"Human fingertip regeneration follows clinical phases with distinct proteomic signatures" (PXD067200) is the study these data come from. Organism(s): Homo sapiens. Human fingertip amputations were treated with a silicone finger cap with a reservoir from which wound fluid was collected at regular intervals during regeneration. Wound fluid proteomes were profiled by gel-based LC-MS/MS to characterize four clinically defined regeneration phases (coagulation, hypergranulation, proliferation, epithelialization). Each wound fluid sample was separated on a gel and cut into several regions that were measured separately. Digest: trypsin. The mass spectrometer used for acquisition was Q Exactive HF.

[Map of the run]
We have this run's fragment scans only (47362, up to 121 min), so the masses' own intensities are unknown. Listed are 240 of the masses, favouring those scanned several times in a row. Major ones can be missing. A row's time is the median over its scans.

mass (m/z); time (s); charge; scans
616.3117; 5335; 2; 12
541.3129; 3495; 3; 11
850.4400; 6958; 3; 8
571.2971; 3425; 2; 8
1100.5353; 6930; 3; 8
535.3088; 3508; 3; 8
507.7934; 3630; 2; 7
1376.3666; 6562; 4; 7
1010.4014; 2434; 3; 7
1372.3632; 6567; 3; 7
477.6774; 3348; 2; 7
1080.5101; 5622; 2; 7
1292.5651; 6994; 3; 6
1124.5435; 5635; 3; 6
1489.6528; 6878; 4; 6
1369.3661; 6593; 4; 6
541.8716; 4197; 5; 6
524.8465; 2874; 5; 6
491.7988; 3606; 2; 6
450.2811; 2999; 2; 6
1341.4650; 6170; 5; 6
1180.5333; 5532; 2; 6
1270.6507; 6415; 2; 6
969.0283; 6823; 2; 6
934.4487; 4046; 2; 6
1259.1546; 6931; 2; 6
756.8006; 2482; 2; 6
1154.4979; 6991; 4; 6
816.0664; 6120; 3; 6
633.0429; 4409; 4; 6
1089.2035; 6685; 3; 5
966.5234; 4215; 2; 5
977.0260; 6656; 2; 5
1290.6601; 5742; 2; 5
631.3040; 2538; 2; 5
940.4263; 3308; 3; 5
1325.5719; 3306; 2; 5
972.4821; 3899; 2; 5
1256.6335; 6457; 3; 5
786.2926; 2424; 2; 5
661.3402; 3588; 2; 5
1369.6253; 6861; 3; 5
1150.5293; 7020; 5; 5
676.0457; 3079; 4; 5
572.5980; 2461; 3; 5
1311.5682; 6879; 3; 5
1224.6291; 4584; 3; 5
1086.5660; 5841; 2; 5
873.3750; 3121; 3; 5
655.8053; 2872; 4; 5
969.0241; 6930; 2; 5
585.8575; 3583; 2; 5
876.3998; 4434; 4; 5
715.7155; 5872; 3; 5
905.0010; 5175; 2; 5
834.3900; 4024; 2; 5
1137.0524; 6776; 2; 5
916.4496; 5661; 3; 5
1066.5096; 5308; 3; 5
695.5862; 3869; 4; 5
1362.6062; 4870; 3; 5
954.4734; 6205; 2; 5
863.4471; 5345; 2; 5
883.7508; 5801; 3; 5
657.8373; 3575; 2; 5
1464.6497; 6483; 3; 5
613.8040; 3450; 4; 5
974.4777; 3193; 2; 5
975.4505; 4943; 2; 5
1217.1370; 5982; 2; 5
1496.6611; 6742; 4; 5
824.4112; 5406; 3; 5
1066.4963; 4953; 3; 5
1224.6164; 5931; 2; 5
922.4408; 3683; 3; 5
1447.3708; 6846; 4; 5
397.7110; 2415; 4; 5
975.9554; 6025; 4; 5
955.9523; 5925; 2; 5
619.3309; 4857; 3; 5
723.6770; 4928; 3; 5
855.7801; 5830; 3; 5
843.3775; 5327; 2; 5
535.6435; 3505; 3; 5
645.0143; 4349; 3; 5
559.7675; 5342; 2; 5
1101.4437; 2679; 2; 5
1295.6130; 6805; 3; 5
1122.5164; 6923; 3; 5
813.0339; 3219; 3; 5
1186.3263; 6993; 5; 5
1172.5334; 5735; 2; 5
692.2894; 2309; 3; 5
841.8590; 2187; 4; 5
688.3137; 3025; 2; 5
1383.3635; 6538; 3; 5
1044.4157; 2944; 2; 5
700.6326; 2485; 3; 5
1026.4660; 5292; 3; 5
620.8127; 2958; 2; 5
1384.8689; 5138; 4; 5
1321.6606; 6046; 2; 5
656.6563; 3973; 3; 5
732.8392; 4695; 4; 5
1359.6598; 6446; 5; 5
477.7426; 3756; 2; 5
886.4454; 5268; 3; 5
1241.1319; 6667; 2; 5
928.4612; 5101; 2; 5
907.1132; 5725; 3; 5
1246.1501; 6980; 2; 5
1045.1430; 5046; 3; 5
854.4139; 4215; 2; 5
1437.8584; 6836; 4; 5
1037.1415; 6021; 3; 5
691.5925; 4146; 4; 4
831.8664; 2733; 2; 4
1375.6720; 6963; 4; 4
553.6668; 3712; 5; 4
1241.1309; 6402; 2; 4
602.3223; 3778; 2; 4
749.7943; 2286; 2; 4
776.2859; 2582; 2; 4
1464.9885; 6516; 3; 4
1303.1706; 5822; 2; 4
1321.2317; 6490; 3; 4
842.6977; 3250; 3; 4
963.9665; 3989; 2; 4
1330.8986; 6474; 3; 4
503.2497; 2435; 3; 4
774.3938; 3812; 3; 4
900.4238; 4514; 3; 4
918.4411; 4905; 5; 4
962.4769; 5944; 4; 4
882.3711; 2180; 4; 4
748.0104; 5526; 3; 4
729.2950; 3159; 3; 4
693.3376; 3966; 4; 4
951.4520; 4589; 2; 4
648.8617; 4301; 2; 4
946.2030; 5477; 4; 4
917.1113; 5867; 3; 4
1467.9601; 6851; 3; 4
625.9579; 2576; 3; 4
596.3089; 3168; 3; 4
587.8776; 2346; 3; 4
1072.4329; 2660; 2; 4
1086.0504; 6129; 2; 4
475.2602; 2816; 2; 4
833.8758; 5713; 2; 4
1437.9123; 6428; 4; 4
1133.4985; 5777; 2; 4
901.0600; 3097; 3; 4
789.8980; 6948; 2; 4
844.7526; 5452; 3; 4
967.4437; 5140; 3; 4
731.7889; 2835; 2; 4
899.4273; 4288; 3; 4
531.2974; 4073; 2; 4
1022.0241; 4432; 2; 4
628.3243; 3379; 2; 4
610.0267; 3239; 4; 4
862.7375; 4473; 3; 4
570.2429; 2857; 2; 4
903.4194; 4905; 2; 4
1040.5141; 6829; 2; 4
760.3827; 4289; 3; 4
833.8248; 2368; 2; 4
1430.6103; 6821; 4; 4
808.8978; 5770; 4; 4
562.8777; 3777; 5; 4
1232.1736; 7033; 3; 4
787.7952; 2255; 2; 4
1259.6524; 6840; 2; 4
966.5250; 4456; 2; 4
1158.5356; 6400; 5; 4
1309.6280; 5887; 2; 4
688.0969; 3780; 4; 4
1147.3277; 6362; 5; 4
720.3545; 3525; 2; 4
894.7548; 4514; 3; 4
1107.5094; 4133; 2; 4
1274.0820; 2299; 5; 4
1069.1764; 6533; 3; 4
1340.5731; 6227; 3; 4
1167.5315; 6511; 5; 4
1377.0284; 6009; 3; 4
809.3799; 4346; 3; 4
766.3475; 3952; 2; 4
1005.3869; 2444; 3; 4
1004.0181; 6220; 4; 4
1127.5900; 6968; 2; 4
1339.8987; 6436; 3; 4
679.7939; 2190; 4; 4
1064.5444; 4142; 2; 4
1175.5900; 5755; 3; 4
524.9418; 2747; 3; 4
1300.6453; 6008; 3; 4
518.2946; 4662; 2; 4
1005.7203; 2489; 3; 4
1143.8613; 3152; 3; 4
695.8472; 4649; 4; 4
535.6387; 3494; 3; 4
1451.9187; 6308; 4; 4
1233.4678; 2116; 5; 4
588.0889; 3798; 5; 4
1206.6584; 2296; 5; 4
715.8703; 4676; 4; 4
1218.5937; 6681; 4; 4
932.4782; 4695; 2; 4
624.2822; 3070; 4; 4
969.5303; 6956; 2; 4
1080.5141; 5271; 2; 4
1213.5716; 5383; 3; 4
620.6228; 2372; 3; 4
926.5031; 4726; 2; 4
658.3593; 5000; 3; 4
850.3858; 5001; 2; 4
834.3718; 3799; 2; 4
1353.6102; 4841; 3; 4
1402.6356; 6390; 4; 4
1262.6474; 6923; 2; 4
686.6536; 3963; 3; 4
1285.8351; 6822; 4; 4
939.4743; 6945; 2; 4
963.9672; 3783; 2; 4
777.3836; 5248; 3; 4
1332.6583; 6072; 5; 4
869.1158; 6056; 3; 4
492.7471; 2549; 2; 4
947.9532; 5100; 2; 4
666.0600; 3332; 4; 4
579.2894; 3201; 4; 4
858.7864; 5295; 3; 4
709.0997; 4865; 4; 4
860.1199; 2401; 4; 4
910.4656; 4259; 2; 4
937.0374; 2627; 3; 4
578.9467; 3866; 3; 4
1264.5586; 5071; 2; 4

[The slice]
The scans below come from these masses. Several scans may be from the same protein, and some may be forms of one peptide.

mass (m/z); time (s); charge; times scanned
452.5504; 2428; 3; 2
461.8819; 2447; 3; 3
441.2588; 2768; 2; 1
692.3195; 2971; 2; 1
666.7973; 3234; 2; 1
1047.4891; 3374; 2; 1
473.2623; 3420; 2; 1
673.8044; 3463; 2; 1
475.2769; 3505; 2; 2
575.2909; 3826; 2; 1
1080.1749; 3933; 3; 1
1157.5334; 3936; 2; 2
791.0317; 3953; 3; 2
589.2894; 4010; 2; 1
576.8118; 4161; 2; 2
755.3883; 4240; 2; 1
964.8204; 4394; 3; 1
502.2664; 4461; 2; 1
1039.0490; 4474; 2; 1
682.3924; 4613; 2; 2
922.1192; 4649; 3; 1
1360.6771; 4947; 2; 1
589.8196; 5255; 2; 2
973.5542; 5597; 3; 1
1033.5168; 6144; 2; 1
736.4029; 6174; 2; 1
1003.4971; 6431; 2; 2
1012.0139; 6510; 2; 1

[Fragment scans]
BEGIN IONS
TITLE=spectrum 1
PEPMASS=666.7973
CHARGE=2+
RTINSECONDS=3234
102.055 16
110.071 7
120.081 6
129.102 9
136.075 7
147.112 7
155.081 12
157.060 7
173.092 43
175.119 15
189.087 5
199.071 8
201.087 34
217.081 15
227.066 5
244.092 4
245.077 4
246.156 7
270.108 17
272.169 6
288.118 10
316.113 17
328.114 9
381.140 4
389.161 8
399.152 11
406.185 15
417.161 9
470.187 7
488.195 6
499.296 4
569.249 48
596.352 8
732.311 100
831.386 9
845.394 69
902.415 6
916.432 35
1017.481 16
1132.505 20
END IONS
Peptide candidates:
- AEDTAIYYC(cam)AR (very high)
Fragment ions: immonium E (102.06) | immonium Y (136.08) | a2 (173.09) | y1 (175.12) | int. DT-CO (189.09) | int. DT-H2O (199.07) | b2 (201.09) | int. DT (217.08) | int. ED-H2O (227.07) | int. ED (245.08) | y2 (246.16) | a3 (288.12) | b3 (316.11) | y3-NH3 (389.16) | b4-H2O (399.15) | y3 (406.19) | b4 (417.16) | b5-H2O (470.19) | b5 (488.20) | y4 (569.25) | y5 (732.31) | y6 (845.39) | y7 (916.43) | y8 (1017.48) | y9 (1132.51)

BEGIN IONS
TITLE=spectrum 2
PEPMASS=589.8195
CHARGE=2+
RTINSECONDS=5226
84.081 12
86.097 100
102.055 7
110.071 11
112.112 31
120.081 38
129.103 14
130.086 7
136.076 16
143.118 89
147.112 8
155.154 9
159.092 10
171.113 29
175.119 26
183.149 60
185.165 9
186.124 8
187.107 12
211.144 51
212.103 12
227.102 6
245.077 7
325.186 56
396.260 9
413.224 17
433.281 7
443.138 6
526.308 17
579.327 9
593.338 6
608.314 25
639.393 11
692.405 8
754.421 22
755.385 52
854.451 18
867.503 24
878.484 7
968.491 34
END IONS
Peptide candidates:
- (+26)-IANVFTNAFR (high)
From: Myeloperoxidase (MPO, P05164)
Fragment ions: immonium L/I (86.10) | a1 (112.11) | immonium F (120.08) | y1 (175.12) | a2 (183.15) | b2 (211.14) | b3 (325.19) | y5 (608.31) | y6 (755.39) | y7 (854.45) | y8 (968.49)

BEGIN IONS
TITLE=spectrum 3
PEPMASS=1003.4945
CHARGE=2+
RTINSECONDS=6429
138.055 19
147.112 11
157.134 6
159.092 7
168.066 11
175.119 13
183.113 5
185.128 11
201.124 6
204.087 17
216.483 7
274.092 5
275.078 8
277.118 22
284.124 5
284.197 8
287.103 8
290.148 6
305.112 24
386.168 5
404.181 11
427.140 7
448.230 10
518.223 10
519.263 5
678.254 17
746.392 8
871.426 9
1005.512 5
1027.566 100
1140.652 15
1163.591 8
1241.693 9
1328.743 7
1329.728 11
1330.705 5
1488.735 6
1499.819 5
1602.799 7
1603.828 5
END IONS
Peptide candidates:
- (ac)-DFVNC(cam)STLPALNLASWR (high)
From: Myeloperoxidase (MPO, P05164)
Fragment ions: int. AL-CO (157.13) | immonium W (159.09) | y1 (175.12) | int. AL (185.13) | int. NC(cam) (275.08) | a2 (277.12) | b2-H2O (287.10) | b2 (305.11) | b3-H2O (386.17) | b3 (404.18) | y3 (448.23) | b4 (518.22) | y4 (519.26) | b5 (678.25) | y6 (746.39) | y9 (1027.57) | y10 (1140.65) | y11 (1241.69) | y12 (1328.74) | y14 (1602.80)

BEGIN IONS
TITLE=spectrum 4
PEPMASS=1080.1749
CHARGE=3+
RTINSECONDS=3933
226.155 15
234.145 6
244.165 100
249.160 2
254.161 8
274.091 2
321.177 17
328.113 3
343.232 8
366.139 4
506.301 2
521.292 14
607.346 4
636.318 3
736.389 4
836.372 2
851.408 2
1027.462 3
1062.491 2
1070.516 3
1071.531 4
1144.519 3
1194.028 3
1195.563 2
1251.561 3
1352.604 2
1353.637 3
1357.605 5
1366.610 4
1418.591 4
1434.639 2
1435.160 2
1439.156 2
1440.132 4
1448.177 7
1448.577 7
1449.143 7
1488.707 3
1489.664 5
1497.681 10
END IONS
Peptide candidates: unassigned

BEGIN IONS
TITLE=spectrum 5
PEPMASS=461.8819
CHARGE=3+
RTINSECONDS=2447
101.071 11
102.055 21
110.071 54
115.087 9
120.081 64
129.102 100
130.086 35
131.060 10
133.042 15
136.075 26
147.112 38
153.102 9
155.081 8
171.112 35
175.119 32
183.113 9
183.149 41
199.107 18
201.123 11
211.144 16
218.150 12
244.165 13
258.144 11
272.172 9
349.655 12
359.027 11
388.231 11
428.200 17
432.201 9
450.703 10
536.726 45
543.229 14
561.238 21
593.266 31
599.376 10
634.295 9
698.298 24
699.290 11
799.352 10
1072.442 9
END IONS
Peptide candidates:
- TPLGDTTHT(fo)C(cam)PR (high)
From: Immunoglobulin heavy constant gamma 3 (IGHG3, P01860)
Fragment ions: immonium H (110.07) | immonium C(cam) (133.04) | a2 (171.11) | y1 (175.12) | b2 (199.11) | y2 (272.17) | y5++ (349.66) | y11+++ (428.20) | y3 (432.20) | y7++ (450.70) | y9++ (536.73) | y4-H2O (543.23) | y4 (561.24) | y10++ (593.27) | y5 (698.30) | y6 (799.35) | y9 (1072.44)

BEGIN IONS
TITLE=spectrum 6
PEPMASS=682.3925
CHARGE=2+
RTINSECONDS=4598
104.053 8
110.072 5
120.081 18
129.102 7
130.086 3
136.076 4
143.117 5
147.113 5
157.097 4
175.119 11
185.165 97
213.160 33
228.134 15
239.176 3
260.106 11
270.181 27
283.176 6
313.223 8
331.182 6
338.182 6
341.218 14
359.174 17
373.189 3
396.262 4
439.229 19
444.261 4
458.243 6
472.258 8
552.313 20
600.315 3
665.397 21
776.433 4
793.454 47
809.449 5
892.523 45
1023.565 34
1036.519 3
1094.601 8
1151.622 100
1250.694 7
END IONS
Peptide candidates:
- IVGAMVQIITYR (very high)
From: Myeloperoxidase (MPO, P05164)
Fragment ions: immonium M (104.05) | int. VG-CO (129.10) | immonium Y (136.08) | int. VG (157.10) | y1 (175.12) | a2 (185.17) | b2 (213.16) | int. VQ (228.13) | int. GAM (260.11) | b3 (270.18) | a4 (313.22) | y2 (338.18) | b4 (341.22) | int. MVQ (359.17) | y3 (439.23) | a5 (444.26) | b5 (472.26) | y4 (552.31) | y5 (665.40) | y6-NH3 (776.43) | y6 (793.45) | y7 (892.52) | y8 (1023.57) | y9 (1094.60) | y10 (1151.62) | y11 (1250.69)

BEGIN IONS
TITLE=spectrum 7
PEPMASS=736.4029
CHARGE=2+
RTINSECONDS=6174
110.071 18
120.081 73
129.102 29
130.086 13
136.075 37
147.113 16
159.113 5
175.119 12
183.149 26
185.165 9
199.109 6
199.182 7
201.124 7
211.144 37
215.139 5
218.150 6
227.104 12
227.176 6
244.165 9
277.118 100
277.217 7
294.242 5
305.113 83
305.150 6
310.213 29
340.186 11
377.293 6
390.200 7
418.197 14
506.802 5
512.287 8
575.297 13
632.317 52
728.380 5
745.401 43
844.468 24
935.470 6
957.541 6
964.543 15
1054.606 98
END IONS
Peptide candidates:
- (+26)-DYLPLVLGPTAMR (moderate)
From: Myeloperoxidase (MPO, P05164), if the peptide is right
Fragment ions: immonium Y (136.08) | y1 (175.12) | int. LP-CO (183.15) | int. PT (199.11) | int. LP (211.14) | a2 (277.12) | b2 (305.11) | int. PLV (310.21) | a3 (390.20) | b3 (418.20) | y5 (575.30) | y6 (632.32) | y7-NH3 (728.38) | y7 (745.40) | y8 (844.47) | y10 (1054.61)

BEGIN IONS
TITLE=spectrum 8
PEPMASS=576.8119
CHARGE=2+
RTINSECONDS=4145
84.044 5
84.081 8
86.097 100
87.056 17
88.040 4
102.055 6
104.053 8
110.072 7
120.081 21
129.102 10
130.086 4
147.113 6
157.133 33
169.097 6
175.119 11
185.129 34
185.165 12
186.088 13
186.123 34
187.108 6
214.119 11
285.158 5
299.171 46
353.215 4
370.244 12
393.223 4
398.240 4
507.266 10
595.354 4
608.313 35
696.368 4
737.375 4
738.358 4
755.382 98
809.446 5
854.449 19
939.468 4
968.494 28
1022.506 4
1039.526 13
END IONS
Against scan 2, this peptide measures about 26.02 Da lighter. The peaks in common include that scan's y1, y5, y6, y7 and y8. Shifted by that mass: scan 2's b2 to 185.13, b3 to 299.17.
Peptide candidates:
- IANVFTNAFR (very high)
From: Myeloperoxidase (MPO, P05164)
Fragment ions: immonium L/I (86.10) | immonium N (87.06) | immonium F (120.08) | a2 (157.13) | y1 (175.12) | b2 (185.13) | int. AN (186.09) | int. NV-CO (186.12) | int. NV (214.12) | b3 (299.17) | a4 (370.24) | y3 (393.22) | b4 (398.24) | y4 (507.27) | y5 (608.31) | y6-H2O (737.38) | y6-NH3 (738.36) | y6 (755.38) | y7 (854.45) | y8 (968.49) | y9-NH3 (1022.51) | y9 (1039.53)

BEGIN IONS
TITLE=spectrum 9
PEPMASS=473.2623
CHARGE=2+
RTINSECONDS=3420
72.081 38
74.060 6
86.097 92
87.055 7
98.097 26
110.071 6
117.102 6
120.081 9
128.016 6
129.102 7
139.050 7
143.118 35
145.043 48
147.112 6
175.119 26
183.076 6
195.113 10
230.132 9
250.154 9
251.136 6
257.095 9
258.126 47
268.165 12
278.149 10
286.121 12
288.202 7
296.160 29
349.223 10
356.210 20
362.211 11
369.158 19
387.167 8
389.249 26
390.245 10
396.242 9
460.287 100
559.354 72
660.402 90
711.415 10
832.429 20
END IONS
Peptide candidates:
- MPGTVATLR (very high)
From: Transmembrane protein 198 (TMEM198, Q66K66)
Fragment ions: immonium V (72.08) | immonium T (74.06) | immonium L/I (86.10) | y1 (175.12) | a3 (258.13) | b3 (286.12) | y2 (288.20) | b4-H2O (369.16) | b4 (387.17) | y3 (389.25) | y4 (460.29) | y5 (559.35) | y6 (660.40)

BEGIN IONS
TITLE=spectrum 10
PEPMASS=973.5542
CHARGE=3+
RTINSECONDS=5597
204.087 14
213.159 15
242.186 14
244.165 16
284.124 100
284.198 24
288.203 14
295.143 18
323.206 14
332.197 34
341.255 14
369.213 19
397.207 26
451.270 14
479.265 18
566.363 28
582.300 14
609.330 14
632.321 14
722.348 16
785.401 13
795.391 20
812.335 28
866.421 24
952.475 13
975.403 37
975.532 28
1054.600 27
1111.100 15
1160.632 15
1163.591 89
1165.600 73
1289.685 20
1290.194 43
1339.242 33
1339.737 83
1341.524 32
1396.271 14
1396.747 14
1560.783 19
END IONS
Peptide candidates:
- KIVGAMVQIITYRDYLPLVLGPTAMR (low)
From: Myeloperoxidase (MPO, P05164), if the peptide is right
Fragment ions: b2 (242.19) | b3 (341.26) | y6 (632.32) | y10 (1054.60) | y23++ (1289.69) | y23++ M+1 (1290.19) | y24++ (1339.24) | y24++ M+1 (1339.74)

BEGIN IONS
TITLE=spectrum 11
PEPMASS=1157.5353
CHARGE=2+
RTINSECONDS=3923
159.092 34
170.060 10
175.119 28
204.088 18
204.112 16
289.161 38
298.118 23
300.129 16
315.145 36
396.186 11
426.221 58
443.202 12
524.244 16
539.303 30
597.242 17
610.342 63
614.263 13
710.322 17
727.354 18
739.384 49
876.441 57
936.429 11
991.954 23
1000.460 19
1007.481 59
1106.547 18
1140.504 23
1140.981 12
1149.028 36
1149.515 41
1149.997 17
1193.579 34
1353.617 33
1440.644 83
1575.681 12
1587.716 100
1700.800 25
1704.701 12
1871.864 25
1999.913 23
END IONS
Peptide candidates:
- WQQGNIFSC(cam)SVMHEALHNR (very high)
From: Immunoglobulin heavy constant gamma 3 (IGHG3, P01860)
Fragment ions: immonium W (159.09) | y1 (175.12) | y2 (289.16) | b2-NH3 (298.12) | int. QGN (300.13) | b2 (315.15) | y3 (426.22) | b3 (443.20) | y4 (539.30) | b5-NH3 (597.24) | y5 (610.34) | b5 (614.26) | b6-NH3 (710.32) | b6 (727.35) | y6 (739.38) | y7 (876.44) | y16++ (936.43) | y17-NH3++ (991.95) | y17++ (1000.46) | y8 (1007.48) | y9 (1106.55) | prec-NH3++ (1149.03) | y10 (1193.58) | y11 (1353.62) | y12 (1440.64) | b13 (1575.68) | y13 (1587.72) | y14 (1700.80) | b14 (1704.70) | y16 (1871.86) | y17 (1999.91)

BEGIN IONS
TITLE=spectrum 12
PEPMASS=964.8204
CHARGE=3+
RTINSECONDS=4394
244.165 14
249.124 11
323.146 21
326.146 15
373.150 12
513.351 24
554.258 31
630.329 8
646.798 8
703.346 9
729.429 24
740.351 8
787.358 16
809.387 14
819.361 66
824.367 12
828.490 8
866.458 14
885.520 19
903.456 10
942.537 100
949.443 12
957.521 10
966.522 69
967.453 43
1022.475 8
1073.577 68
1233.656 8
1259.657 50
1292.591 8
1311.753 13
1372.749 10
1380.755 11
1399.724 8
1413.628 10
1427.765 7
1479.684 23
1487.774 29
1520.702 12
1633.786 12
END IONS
Peptide candidates:
- KLM(ox)EQYGTPNNIDIWMGGVSEPLKR (very high)
From: Myeloperoxidase (MPO, P05164)
Fragment ions: int. PNN (326.15) | y4 (513.35) | int. PNNID (554.26) | y11++ (630.33) | b11++ (646.80) | b12++ (703.35) | y6 (729.43) | b6 (809.39) | y7 (828.49) | y8 (885.52) | b8-CH4SO (903.46) | y9 (942.54) | b8-H2O (949.44) | b8 (967.45) | y10 (1073.58) | y11 (1259.66) | b11 (1292.59) | y12 (1372.75) | y13 (1487.77) | b13 (1520.70) | b14 (1633.79)

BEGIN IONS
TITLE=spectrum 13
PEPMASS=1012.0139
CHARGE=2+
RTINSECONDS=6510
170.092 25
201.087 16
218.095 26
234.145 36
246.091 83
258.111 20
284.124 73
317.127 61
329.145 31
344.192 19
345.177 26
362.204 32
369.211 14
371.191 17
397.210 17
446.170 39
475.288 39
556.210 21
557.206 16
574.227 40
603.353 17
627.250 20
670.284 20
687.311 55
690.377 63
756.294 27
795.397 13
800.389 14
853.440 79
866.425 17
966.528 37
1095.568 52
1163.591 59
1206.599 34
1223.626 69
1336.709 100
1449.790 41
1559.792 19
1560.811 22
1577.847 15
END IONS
Peptide candidates:
- NMAEQIIQEIYSQIQSK (very high)
From: Transketolase (TKT, P29401)
Fragment ions: int. AE (201.09) | a2 (218.10) | y2 (234.15) | b2 (246.09) | b3 (317.13) | int. AEQ (329.15) | y3-H2O (344.19) | y3-NH3 (345.18) | y3 (362.20) | int. EQI (371.19) | b4 (446.17) | y4 (475.29) | b5-NH3 (557.21) | b5 (574.23) | b6-NH3 (670.28) | b6 (687.31) | y6 (690.38) | b7 (800.39) | y7 (853.44) | y8 (966.53) | y9 (1095.57) | y10-NH3 (1206.60) | y10 (1223.63) | y11 (1336.71) | y12 (1449.79) | y13-NH3 (1560.81) | y13 (1577.85)

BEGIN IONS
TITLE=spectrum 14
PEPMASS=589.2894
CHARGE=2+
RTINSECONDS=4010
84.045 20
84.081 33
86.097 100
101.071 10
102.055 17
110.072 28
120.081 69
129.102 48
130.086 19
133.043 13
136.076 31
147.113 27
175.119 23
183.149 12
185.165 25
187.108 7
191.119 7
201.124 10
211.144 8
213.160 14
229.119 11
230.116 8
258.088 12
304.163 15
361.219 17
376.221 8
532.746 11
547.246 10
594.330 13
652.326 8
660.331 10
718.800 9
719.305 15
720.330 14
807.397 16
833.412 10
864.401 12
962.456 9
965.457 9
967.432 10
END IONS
Peptide candidates:
- IPC(cam)FLAGDT(fo)R (high)
From: Myeloperoxidase (MPO, P05164) (or a close relative)
Fragment ions: immonium L/I (86.10) | immonium F (120.08) | immonium C(cam) (133.04) | y1 (175.12) | a2 (183.15) | b2 (211.14) | y2 (304.16) | y9++ (532.75) | y5 (547.25) | y6 (660.33) | y7 (807.40) | y8 (967.43)

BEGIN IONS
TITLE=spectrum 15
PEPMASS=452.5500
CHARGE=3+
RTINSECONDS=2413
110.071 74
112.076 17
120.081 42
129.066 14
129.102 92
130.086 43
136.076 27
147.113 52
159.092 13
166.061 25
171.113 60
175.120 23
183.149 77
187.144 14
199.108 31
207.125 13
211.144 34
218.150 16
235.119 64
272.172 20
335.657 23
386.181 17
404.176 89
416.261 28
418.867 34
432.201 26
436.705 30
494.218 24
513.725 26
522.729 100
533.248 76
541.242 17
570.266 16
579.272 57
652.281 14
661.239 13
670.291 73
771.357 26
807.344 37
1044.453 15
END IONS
Compared with scan 5, this peptide measures about 28.00 Da lighter. Shared peaks include that scan's b2, y1, y2 and y3. Moved by the same mass, divided by the ion's charge: scan 5's y4 to 533.25, y5++ to 335.66, y6 to 771.36, y7++ to 436.71, y9 to 1044.45.
Peptide candidates:
- TPLGDTTHTC(cam)PR (very high)
From: Immunoglobulin heavy constant gamma 3 (IGHG3, P01860)
Fragment ions: immonium H (110.07) | a2 (171.11) | y1 (175.12) | int. PL-CO (183.15) | b2 (199.11) | int. PL (211.14) | y2 (272.17) | y5++ (335.66) | y6++ (386.18) | y11+++ (418.87) | y3 (432.20) | y7++ (436.71) | y8++ (494.22) | y9-H2O++ (513.73) | y9++ (522.73) | y4 (533.25) | y10-H2O++ (570.27) | y10++ (579.27) | y6 (771.36) | y9 (1044.45)

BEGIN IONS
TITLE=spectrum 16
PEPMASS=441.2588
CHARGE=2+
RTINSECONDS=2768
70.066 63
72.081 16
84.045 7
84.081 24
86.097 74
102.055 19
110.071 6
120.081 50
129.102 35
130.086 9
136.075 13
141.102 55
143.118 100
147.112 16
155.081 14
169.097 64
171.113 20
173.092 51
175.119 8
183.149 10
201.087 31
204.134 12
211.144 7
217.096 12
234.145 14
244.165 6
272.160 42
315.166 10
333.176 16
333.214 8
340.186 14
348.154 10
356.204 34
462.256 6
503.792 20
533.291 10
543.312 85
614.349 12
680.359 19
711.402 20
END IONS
Peptide candidates:
- K(ac)PAPTTPK (low)
- (ac)-KPAPTTPK (very low)
From: Proteoglycan 4 (PRG4, Q92954)
Fragment ions, assuming the first: immonium P (70.07) | immonium K-NH3 (84.08) | y1-H2O (129.10) | y1-NH3 (130.09) | a1 (143.12) | y1 (147.11) | y2 (244.17) | y5++ (272.16) | y7++ (356.20) | y5 (543.31) | y6 (614.35) | y7 (711.40)

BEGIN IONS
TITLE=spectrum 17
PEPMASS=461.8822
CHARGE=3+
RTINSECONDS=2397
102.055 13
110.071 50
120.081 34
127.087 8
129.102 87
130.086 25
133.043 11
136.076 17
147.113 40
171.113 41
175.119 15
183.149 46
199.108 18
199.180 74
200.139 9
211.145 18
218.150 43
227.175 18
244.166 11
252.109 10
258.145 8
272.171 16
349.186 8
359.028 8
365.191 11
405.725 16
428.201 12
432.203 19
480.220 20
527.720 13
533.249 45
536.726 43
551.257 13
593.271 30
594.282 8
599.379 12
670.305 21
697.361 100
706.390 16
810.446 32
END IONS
Peptide candidates:
- TPLGDTT(fo)HTC(cam)PR (low)
- TPLGDT(fo)THTC(cam)PR (low)
From: Immunoglobulin heavy constant gamma 3 (IGHG3, P01860)
Fragment ions, assuming the first: immonium H (110.07) | immonium C(cam) (133.04) | a2 (171.11) | y1 (175.12) | b2 (199.11) | y2 (272.17) | y11+++ (428.20) | y3 (432.20) | y9-H2O++ (527.72) | y4 (533.25) | y9++ (536.73) | y10++ (593.27) | y5 (670.31)

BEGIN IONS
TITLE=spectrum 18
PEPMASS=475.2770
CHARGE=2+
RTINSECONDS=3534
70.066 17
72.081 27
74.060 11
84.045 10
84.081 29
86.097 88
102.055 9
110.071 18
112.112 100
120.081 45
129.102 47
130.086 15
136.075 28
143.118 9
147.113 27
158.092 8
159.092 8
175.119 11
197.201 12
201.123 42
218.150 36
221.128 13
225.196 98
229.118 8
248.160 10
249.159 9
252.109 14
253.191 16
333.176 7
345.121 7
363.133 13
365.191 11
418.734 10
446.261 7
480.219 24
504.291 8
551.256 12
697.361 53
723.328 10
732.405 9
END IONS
Peptide candidates:
- TFVRDIAK (moderate)
From: TBC1 domain family member 24 (TBC1D24, Q9ULP9), if the peptide is right
Fragment ions: immonium V (72.08) | a1 (74.06) | immonium K-NH3 (84.08) | immonium L/I (86.10) | immonium F (120.08) | y1-H2O (129.10) | y1-NH3 (130.09) | y1 (147.11) | y2-NH3 (201.12) | y2 (218.15) | a2 (221.13) | y4 (446.26) | b4 (504.29) | b6 (732.41)

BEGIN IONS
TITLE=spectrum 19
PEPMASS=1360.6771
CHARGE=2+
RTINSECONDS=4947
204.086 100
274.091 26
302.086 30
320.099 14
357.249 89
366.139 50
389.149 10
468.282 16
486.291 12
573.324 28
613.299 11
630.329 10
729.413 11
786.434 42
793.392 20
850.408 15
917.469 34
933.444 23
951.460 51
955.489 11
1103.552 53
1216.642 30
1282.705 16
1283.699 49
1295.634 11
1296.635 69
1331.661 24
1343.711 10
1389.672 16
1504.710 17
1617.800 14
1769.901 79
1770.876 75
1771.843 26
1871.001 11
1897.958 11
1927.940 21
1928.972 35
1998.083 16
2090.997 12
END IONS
Peptide candidates:
- KLMEQYGTPNNIDIWMGGVSEPLK (very high)
From: Myeloperoxidase (MPO, P05164)
Fragment ions: y3 (357.25) | int. MEQ (389.15) | y4-H2O (468.28) | y4 (486.29) | y5 (573.32) | b5-NH3 (613.30) | b5 (630.33) | y7 (729.41) | y8 (786.43) | b6 (793.39) | b7 (850.41) | y9 (917.47) | b8-H2O (933.44) | b8 (951.46) | y18-H2O++ (955.49) | y10 (1103.55) | y11 (1216.64) | y23++ (1296.64) | y12 (1331.66) | b12 (1389.67) | b13 (1504.71) | b14 (1617.80) | y16 (1769.90) | y18 (1927.94) | y19 (2091.00)

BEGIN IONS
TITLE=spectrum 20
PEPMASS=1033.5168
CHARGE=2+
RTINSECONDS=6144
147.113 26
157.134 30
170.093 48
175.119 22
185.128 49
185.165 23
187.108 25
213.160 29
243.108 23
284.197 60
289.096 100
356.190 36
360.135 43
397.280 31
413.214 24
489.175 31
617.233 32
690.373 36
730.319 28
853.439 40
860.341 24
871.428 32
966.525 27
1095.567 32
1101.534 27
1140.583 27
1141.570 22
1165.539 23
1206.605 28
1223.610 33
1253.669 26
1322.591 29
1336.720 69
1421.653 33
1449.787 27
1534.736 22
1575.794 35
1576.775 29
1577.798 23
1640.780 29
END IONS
Against scan 13, this peptide measures about 43.01 Da heavier. Shared peaks include scan 13's y6, y7, y8, y9, y11 and y12. Shifted by that mass: scan 13's b2 to 289.10, b3 to 360.14, b4 to 489.18, b5 to 617.23, b6 to 730.32.
Peptide candidates:
- (carb)-NMAEQIIQEIYSQIQSK (high)
From: Transketolase (TKT, P29401)
Fragment ions: y1 (147.11) | b2 (289.10) | b3 (360.14) | b4 (489.18) | b5 (617.23) | y6 (690.37) | b6 (730.32) | y7 (853.44) | y8 (966.53) | y9 (1095.57) | y10-NH3 (1206.61) | y11 (1336.72) | y12 (1449.79)

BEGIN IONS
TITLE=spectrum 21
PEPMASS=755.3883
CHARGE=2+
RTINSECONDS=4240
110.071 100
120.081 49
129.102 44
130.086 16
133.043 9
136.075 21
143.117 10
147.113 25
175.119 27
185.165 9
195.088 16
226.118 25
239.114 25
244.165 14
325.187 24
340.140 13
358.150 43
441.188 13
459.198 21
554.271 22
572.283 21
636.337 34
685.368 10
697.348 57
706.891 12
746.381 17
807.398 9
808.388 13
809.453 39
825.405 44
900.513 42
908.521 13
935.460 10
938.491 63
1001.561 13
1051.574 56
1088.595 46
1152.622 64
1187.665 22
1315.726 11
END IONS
Peptide candidates:
- YGHTLIQPFMFR (very high)
From: Myeloperoxidase (MPO, P05164)
Fragment ions: immonium H (110.07) | immonium F (120.08) | immonium Y (136.08) | y1 (175.12) | int. GH (195.09) | int. QP (226.12) | int. HT (239.11) | b3-H2O (340.14) | b3 (358.15) | b4-H2O (441.19) | b4 (459.20) | b5-H2O (554.27) | b5 (572.28) | y10-H2O++ (636.34) | b6 (685.37) | y5 (697.35) | prec-H2O++ (746.38) | y6-NH3 (808.39) | y6 (825.41) | y7 (938.49) | y8 (1051.57) | y9 (1152.62)

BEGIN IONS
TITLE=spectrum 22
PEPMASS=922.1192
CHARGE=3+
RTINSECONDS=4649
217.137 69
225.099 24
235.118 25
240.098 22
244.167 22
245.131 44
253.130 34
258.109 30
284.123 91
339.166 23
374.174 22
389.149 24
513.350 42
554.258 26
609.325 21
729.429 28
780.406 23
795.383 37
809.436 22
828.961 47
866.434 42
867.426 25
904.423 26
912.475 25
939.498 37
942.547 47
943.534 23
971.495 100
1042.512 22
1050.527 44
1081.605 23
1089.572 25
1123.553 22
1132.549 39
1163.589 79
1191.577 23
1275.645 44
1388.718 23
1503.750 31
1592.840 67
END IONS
Compared with scan 12, this peptide measures about 128.10 Da lighter. The peaks in common include scan 12's y4, y6 and y9.
Peptide candidates:
- LMEQYGTPNNIDIWM(ox)GGVSEPLKR (high)
From: Myeloperoxidase (MPO, P05164)
Fragment ions: a2 (217.14) | b2 (245.13) | b3 (374.17) | int. MEQ (389.15) | y4 (513.35) | int. PNNID (554.26) | y6 (729.43) | y17-CH4SO++ (939.50) | y9 (942.55) | y17++ (971.50) | y19++ (1050.53) | y10 (1089.57) | y20-NH3++ (1123.55) | y11 (1275.65) | y12 (1388.72) | y13 (1503.75)

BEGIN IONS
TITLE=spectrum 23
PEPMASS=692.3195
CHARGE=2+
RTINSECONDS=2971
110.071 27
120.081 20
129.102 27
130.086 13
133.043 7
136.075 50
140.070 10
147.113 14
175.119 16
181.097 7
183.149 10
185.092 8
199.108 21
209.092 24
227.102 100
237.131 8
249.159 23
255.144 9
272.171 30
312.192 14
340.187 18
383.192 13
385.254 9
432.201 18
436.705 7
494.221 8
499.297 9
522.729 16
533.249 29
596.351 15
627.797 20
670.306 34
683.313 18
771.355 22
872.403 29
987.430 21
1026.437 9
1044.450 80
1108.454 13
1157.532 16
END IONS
Same neutral mass as scan 5, in a different charge state, but 9 min later. A modification may sit on another residue here, which would move the fragments between the two sites. The peaks in common include scan 5's y1, y2 and y3.
Peptide candidates:
- (fo)-TPLGDTTHTC(cam)PR (moderate)
- T(fo)PLGDTTHTC(cam)PR (very low)
From: Immunoglobulin heavy constant gamma 3 (IGHG3, P01860)
Fragment ions, assuming the first: immonium H (110.07) | immonium C(cam) (133.04) | y1 (175.12) | a2 (199.11) | b2-H2O (209.09) | b2 (227.10) | y2-NH3 (255.14) | y2 (272.17) | a3 (312.19) | b3 (340.19) | int. PLGD (383.19) | y3 (432.20) | y7++ (436.71) | y8++ (494.22) | y9++ (522.73) | y4 (533.25) | y11++ (627.80) | y5 (670.31) | prec-H2O++ (683.31) | y6 (771.36) | y7 (872.40) | y8 (987.43) | y9-H2O (1026.44) | y9 (1044.45) | y10 (1157.53)

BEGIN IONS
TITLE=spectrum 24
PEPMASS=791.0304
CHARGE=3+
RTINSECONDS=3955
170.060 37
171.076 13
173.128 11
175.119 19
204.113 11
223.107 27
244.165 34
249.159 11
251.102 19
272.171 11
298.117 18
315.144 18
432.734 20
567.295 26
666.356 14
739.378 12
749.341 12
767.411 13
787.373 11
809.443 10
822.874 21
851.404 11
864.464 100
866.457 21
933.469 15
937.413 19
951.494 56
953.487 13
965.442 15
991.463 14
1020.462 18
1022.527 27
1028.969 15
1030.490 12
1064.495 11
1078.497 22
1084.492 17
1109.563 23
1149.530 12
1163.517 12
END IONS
Peptide candidates:
- WQQGNIFSC(cam)SVMH(cam)EALHNR (very low)
From: Immunoglobulin heavy constant gamma 3 (IGHG3, P01860), if the peptide is right
Fragment ions: y1 (175.12) | b2-NH3 (298.12) | b2 (315.14) | y6 (739.38) | y12++ (749.34) | y13++ (822.87) | y7 (933.47) | y17-NH3++ (1020.46) | y17++ (1028.97) | y8 (1064.50) | y18-NH3++ (1084.49)

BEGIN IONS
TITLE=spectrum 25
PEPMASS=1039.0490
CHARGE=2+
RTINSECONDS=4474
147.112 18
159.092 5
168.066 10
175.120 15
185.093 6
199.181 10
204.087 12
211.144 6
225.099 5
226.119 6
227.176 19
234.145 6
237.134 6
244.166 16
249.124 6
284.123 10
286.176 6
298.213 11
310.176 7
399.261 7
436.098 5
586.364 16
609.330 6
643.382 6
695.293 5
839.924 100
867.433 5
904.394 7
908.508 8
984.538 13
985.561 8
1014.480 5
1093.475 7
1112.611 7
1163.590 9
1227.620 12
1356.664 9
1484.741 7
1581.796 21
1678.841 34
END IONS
Peptide candidates:
- ILATPPQED(cam)APSVDIANIR (very low)
- ILATPPQEDAPSVD(cam)IANIR (very low)
From: Transketolase (TKT, P29401), if the peptide is right
Fragment ions, assuming the first: y1 (175.12) | int. PS (185.09) | a2 (199.18) | int. PQ (226.12) | b2 (227.18) | int. LAT (286.18) | b3 (298.21) | b4 (399.26) | y5 (586.36) | y15++ (839.92) | y9 (984.54) | y11 (1227.62) | y12 (1356.66) | y13 (1484.74) | y14 (1581.80) | y15 (1678.84)

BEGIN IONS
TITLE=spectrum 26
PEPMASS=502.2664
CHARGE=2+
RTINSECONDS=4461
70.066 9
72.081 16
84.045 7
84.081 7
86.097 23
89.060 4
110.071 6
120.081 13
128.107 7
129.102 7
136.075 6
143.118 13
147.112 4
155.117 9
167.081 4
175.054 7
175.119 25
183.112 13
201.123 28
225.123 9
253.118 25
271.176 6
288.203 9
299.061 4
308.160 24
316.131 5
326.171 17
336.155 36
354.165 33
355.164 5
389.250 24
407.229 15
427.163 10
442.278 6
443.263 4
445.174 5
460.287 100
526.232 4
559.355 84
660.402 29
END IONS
Relative to scan 9, this peptide measures about 58.01 Da heavier. Shared peaks include scan 9's y1, y2, y3, y4, y5 and y6. Moved by the same mass: scan 9's b4 to 445.17.
Peptide candidates:
- (ac)-M(ox)PGTVATLR (very high)
From: Transmembrane protein 198 (TMEM198, Q66K66)
Fragment ions: immonium P (70.07) | immonium V (72.08) | immonium L/I (86.10) | y1 (175.12) | int. TV-H2O (183.11) | int. TV (201.12) | y2-NH3 (271.18) | y2 (288.20) | a3 (316.13) | y3 (389.25) | b4-H2O (427.16) | y4-H2O (442.28) | y4-NH3 (443.26) | b4 (445.17) | y4 (460.29) | b5-H2O (526.23) | y5 (559.36) | y6 (660.40)

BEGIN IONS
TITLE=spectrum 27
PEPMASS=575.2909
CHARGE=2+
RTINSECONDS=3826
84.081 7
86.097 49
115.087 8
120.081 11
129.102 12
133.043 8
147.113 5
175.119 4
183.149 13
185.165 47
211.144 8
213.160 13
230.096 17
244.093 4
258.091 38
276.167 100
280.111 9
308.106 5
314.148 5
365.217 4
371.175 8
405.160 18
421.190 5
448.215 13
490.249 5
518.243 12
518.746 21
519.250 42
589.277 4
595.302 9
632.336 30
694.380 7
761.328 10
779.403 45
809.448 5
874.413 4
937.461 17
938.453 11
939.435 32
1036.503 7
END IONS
Compared with scan 14, this peptide measures about 28.00 Da lighter. Shared peaks include that scan's b2 and y1. Moved by the same mass: scan 14's y2 to 276.17, y5 to 519.25, y6 to 632.34, y7 to 779.40, y8 to 939.44.
Peptide candidates:
- IPC(cam)FLAGDTR (very high)
From: Myeloperoxidase (MPO, P05164) (or a close relative)
Fragment ions: immonium L/I (86.10) | immonium F (120.08) | immonium C(cam) (133.04) | y1 (175.12) | a2 (183.15) | b2 (211.14) | int. PC(cam)-CO (230.10) | int. AGD (244.09) | int. PC(cam) (258.09) | y2 (276.17) | int. C(cam)F-CO (280.11) | int. C(cam)F (308.11) | b3 (371.18) | int. PC(cam)F (405.16) | int. C(cam)FL (421.19) | y4 (448.22) | a4 (490.25) | b4 (518.24) | y9++ (518.75) | y5 (519.25) | int. PC(cam)FLA (589.28) | y6 (632.34) | y7 (779.40) | b8 (874.41) | y8 (939.44)

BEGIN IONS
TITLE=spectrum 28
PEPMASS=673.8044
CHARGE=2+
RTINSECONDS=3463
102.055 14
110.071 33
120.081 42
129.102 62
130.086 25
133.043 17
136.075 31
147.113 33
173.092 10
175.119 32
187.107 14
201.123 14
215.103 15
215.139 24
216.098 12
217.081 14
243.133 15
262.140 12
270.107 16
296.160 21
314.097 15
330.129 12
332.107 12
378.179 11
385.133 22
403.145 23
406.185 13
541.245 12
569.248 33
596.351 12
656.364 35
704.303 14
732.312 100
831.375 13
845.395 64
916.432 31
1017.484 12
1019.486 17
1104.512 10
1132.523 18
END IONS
Against scan 1, the neutral mass is about 14.01 Da heavier. The peaks in common include scan 1's y1, y3, y4, y5, y6, y7 and y8. Moved by the same mass: scan 1's b2 to 215.10, b3 to 330.13.
Peptide candidates:
- AE(me)DTAIYYC(cam)AR (high)
Fragment ions: immonium C(cam) (133.04) | immonium Y (136.08) | int. TA (173.09) | y1 (175.12) | a2 (187.11) | b2 (215.10) | int. DT (217.08) | b3 (330.13) | y3 (406.19) | y4 (569.25) | y5 (732.31) | y6 (845.40) | y7 (916.43) | y8 (1017.48)

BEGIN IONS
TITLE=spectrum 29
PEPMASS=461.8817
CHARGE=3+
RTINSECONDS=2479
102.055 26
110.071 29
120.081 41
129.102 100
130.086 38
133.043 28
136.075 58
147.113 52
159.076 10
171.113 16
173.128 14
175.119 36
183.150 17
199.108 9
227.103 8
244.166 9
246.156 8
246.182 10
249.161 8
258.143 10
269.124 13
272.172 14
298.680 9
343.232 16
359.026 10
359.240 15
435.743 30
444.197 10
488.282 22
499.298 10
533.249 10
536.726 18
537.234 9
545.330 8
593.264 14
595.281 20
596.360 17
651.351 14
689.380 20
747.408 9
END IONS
Peptide candidates:
- TPLGDTT(fo)HTC(cam)PR (very low)
- TPLGDT(fo)THTC(cam)PR (very low)
From: Immunoglobulin heavy constant gamma 3 (IGHG3, P01860), if the peptide is right
Fragment ions, assuming the first: immonium H (110.07) | immonium C(cam) (133.04) | a2 (171.11) | y1 (175.12) | b2 (199.11) | y2 (272.17) | y4 (533.25) | y9++ (536.73) | y10++ (593.26)

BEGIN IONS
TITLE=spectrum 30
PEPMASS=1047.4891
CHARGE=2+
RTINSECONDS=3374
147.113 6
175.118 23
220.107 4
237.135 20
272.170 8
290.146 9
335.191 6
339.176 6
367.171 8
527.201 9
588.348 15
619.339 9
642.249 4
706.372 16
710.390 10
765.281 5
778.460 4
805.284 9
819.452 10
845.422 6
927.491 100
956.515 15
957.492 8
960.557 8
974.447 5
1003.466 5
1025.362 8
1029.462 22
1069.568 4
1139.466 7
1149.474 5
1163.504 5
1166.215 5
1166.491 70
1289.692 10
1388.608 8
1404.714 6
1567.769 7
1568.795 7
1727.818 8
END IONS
Peptide candidates:
- GATHC(cam)YDGYIHLSGGGLSTK (very high)
From: CD177 antigen (CD177, Q8N6Q3)
Fragment ions: y1 (147.11) | y3 (335.19) | a4 (339.18) | b4 (367.17) | b5 (527.20) | y7 (619.34) | y8 (706.37) | b7 (805.28) | y9 (819.45) | y10 (956.52) | b19++ (974.45) | b9 (1025.36) | y13 (1289.69) | b12 (1388.61) | y14 (1404.71) | y15 (1567.77) | y16 (1727.82)

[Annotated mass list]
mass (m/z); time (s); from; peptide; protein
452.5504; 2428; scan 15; TPLGDTTHTC(cam)PR; IGHG3
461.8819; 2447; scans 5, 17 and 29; TPLGDTTHT(fo)C(cam)PR; IGHG3
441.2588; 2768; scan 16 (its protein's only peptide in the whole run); K(ac)PAPTTPK (site uncertain); PRG4 (rests on one peptide)
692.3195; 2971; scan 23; (fo)-TPLGDTTHTC(cam)PR (site uncertain); IGHG3
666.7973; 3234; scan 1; AEDTAIYYC(cam)AR; -
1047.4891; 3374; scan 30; GATHC(cam)YDGYIHLSGGGLSTK; CD177
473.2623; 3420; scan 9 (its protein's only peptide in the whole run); MPGTVATLR; TMEM198 (rests on one peptide)
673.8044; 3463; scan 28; AE(me)DTAIYYC(cam)AR; -
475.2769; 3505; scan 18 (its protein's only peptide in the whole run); TFVRDIAK (uncertain); TBC1D24, if the peptide is right (rests on one peptide)
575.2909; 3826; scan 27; IPC(cam)FLAGDTR; MPO (or a close relative)
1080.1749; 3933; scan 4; not assigned; -
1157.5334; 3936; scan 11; WQQGNIFSC(cam)SVMHEALHNR; IGHG3
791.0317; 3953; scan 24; WQQGNIFSC(cam)SVMH(cam)EALHNR (only a guess); IGHG3, if the peptide is right
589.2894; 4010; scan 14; IPC(cam)FLAGDT(fo)R; MPO (or a close relative)
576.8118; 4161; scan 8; IANVFTNAFR; MPO
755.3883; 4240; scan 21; YGHTLIQPFMFR; MPO
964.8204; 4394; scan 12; KLM(ox)EQYGTPNNIDIWMGGVSEPLKR; MPO
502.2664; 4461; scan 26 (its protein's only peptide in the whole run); (ac)-M(ox)PGTVATLR; TMEM198 (rests on one peptide)
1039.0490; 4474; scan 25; ILATPPQED(cam)APSVDIANIR (only a guess); TKT, if the peptide is right
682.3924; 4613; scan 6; IVGAMVQIITYR; MPO
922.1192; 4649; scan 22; LMEQYGTPNNIDIWM(ox)GGVSEPLKR; MPO
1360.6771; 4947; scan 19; KLMEQYGTPNNIDIWMGGVSEPLK; MPO
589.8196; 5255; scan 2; (+26)-IANVFTNAFR; MPO
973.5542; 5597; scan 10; KIVGAMVQIITYRDYLPLVLGPTAMR (uncertain); MPO, if the peptide is right
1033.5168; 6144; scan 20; (carb)-NMAEQIIQEIYSQIQSK; TKT
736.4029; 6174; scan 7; (+26)-DYLPLVLGPTAMR (uncertain); MPO, if the peptide is right
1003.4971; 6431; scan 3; (ac)-DFVNC(cam)STLPALNLASWR; MPO
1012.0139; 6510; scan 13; NMAEQIIQEIYSQIQSK; TKT

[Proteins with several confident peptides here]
- Scans 2, 3, 6, 8, 12, 14, 19, 21, 22 and 27: 8 peptides of Myeloperoxidase (MPO, P05164). These scans cover residues 396-405, 449-460, 490-511, 629-653 and 726-742 of its 745 residues. 1 of the peptides could also come from a close relative. Scans 7 and 10 may belong here too.
- Scans 5, 11, 15, 17 and 23: 2 peptides of Immunoglobulin heavy constant gamma 3 (IGHG3, P01860). These scans cover residues 102-113 and 347-365 of its 446 residues. Scans 24 and 29 may belong here too.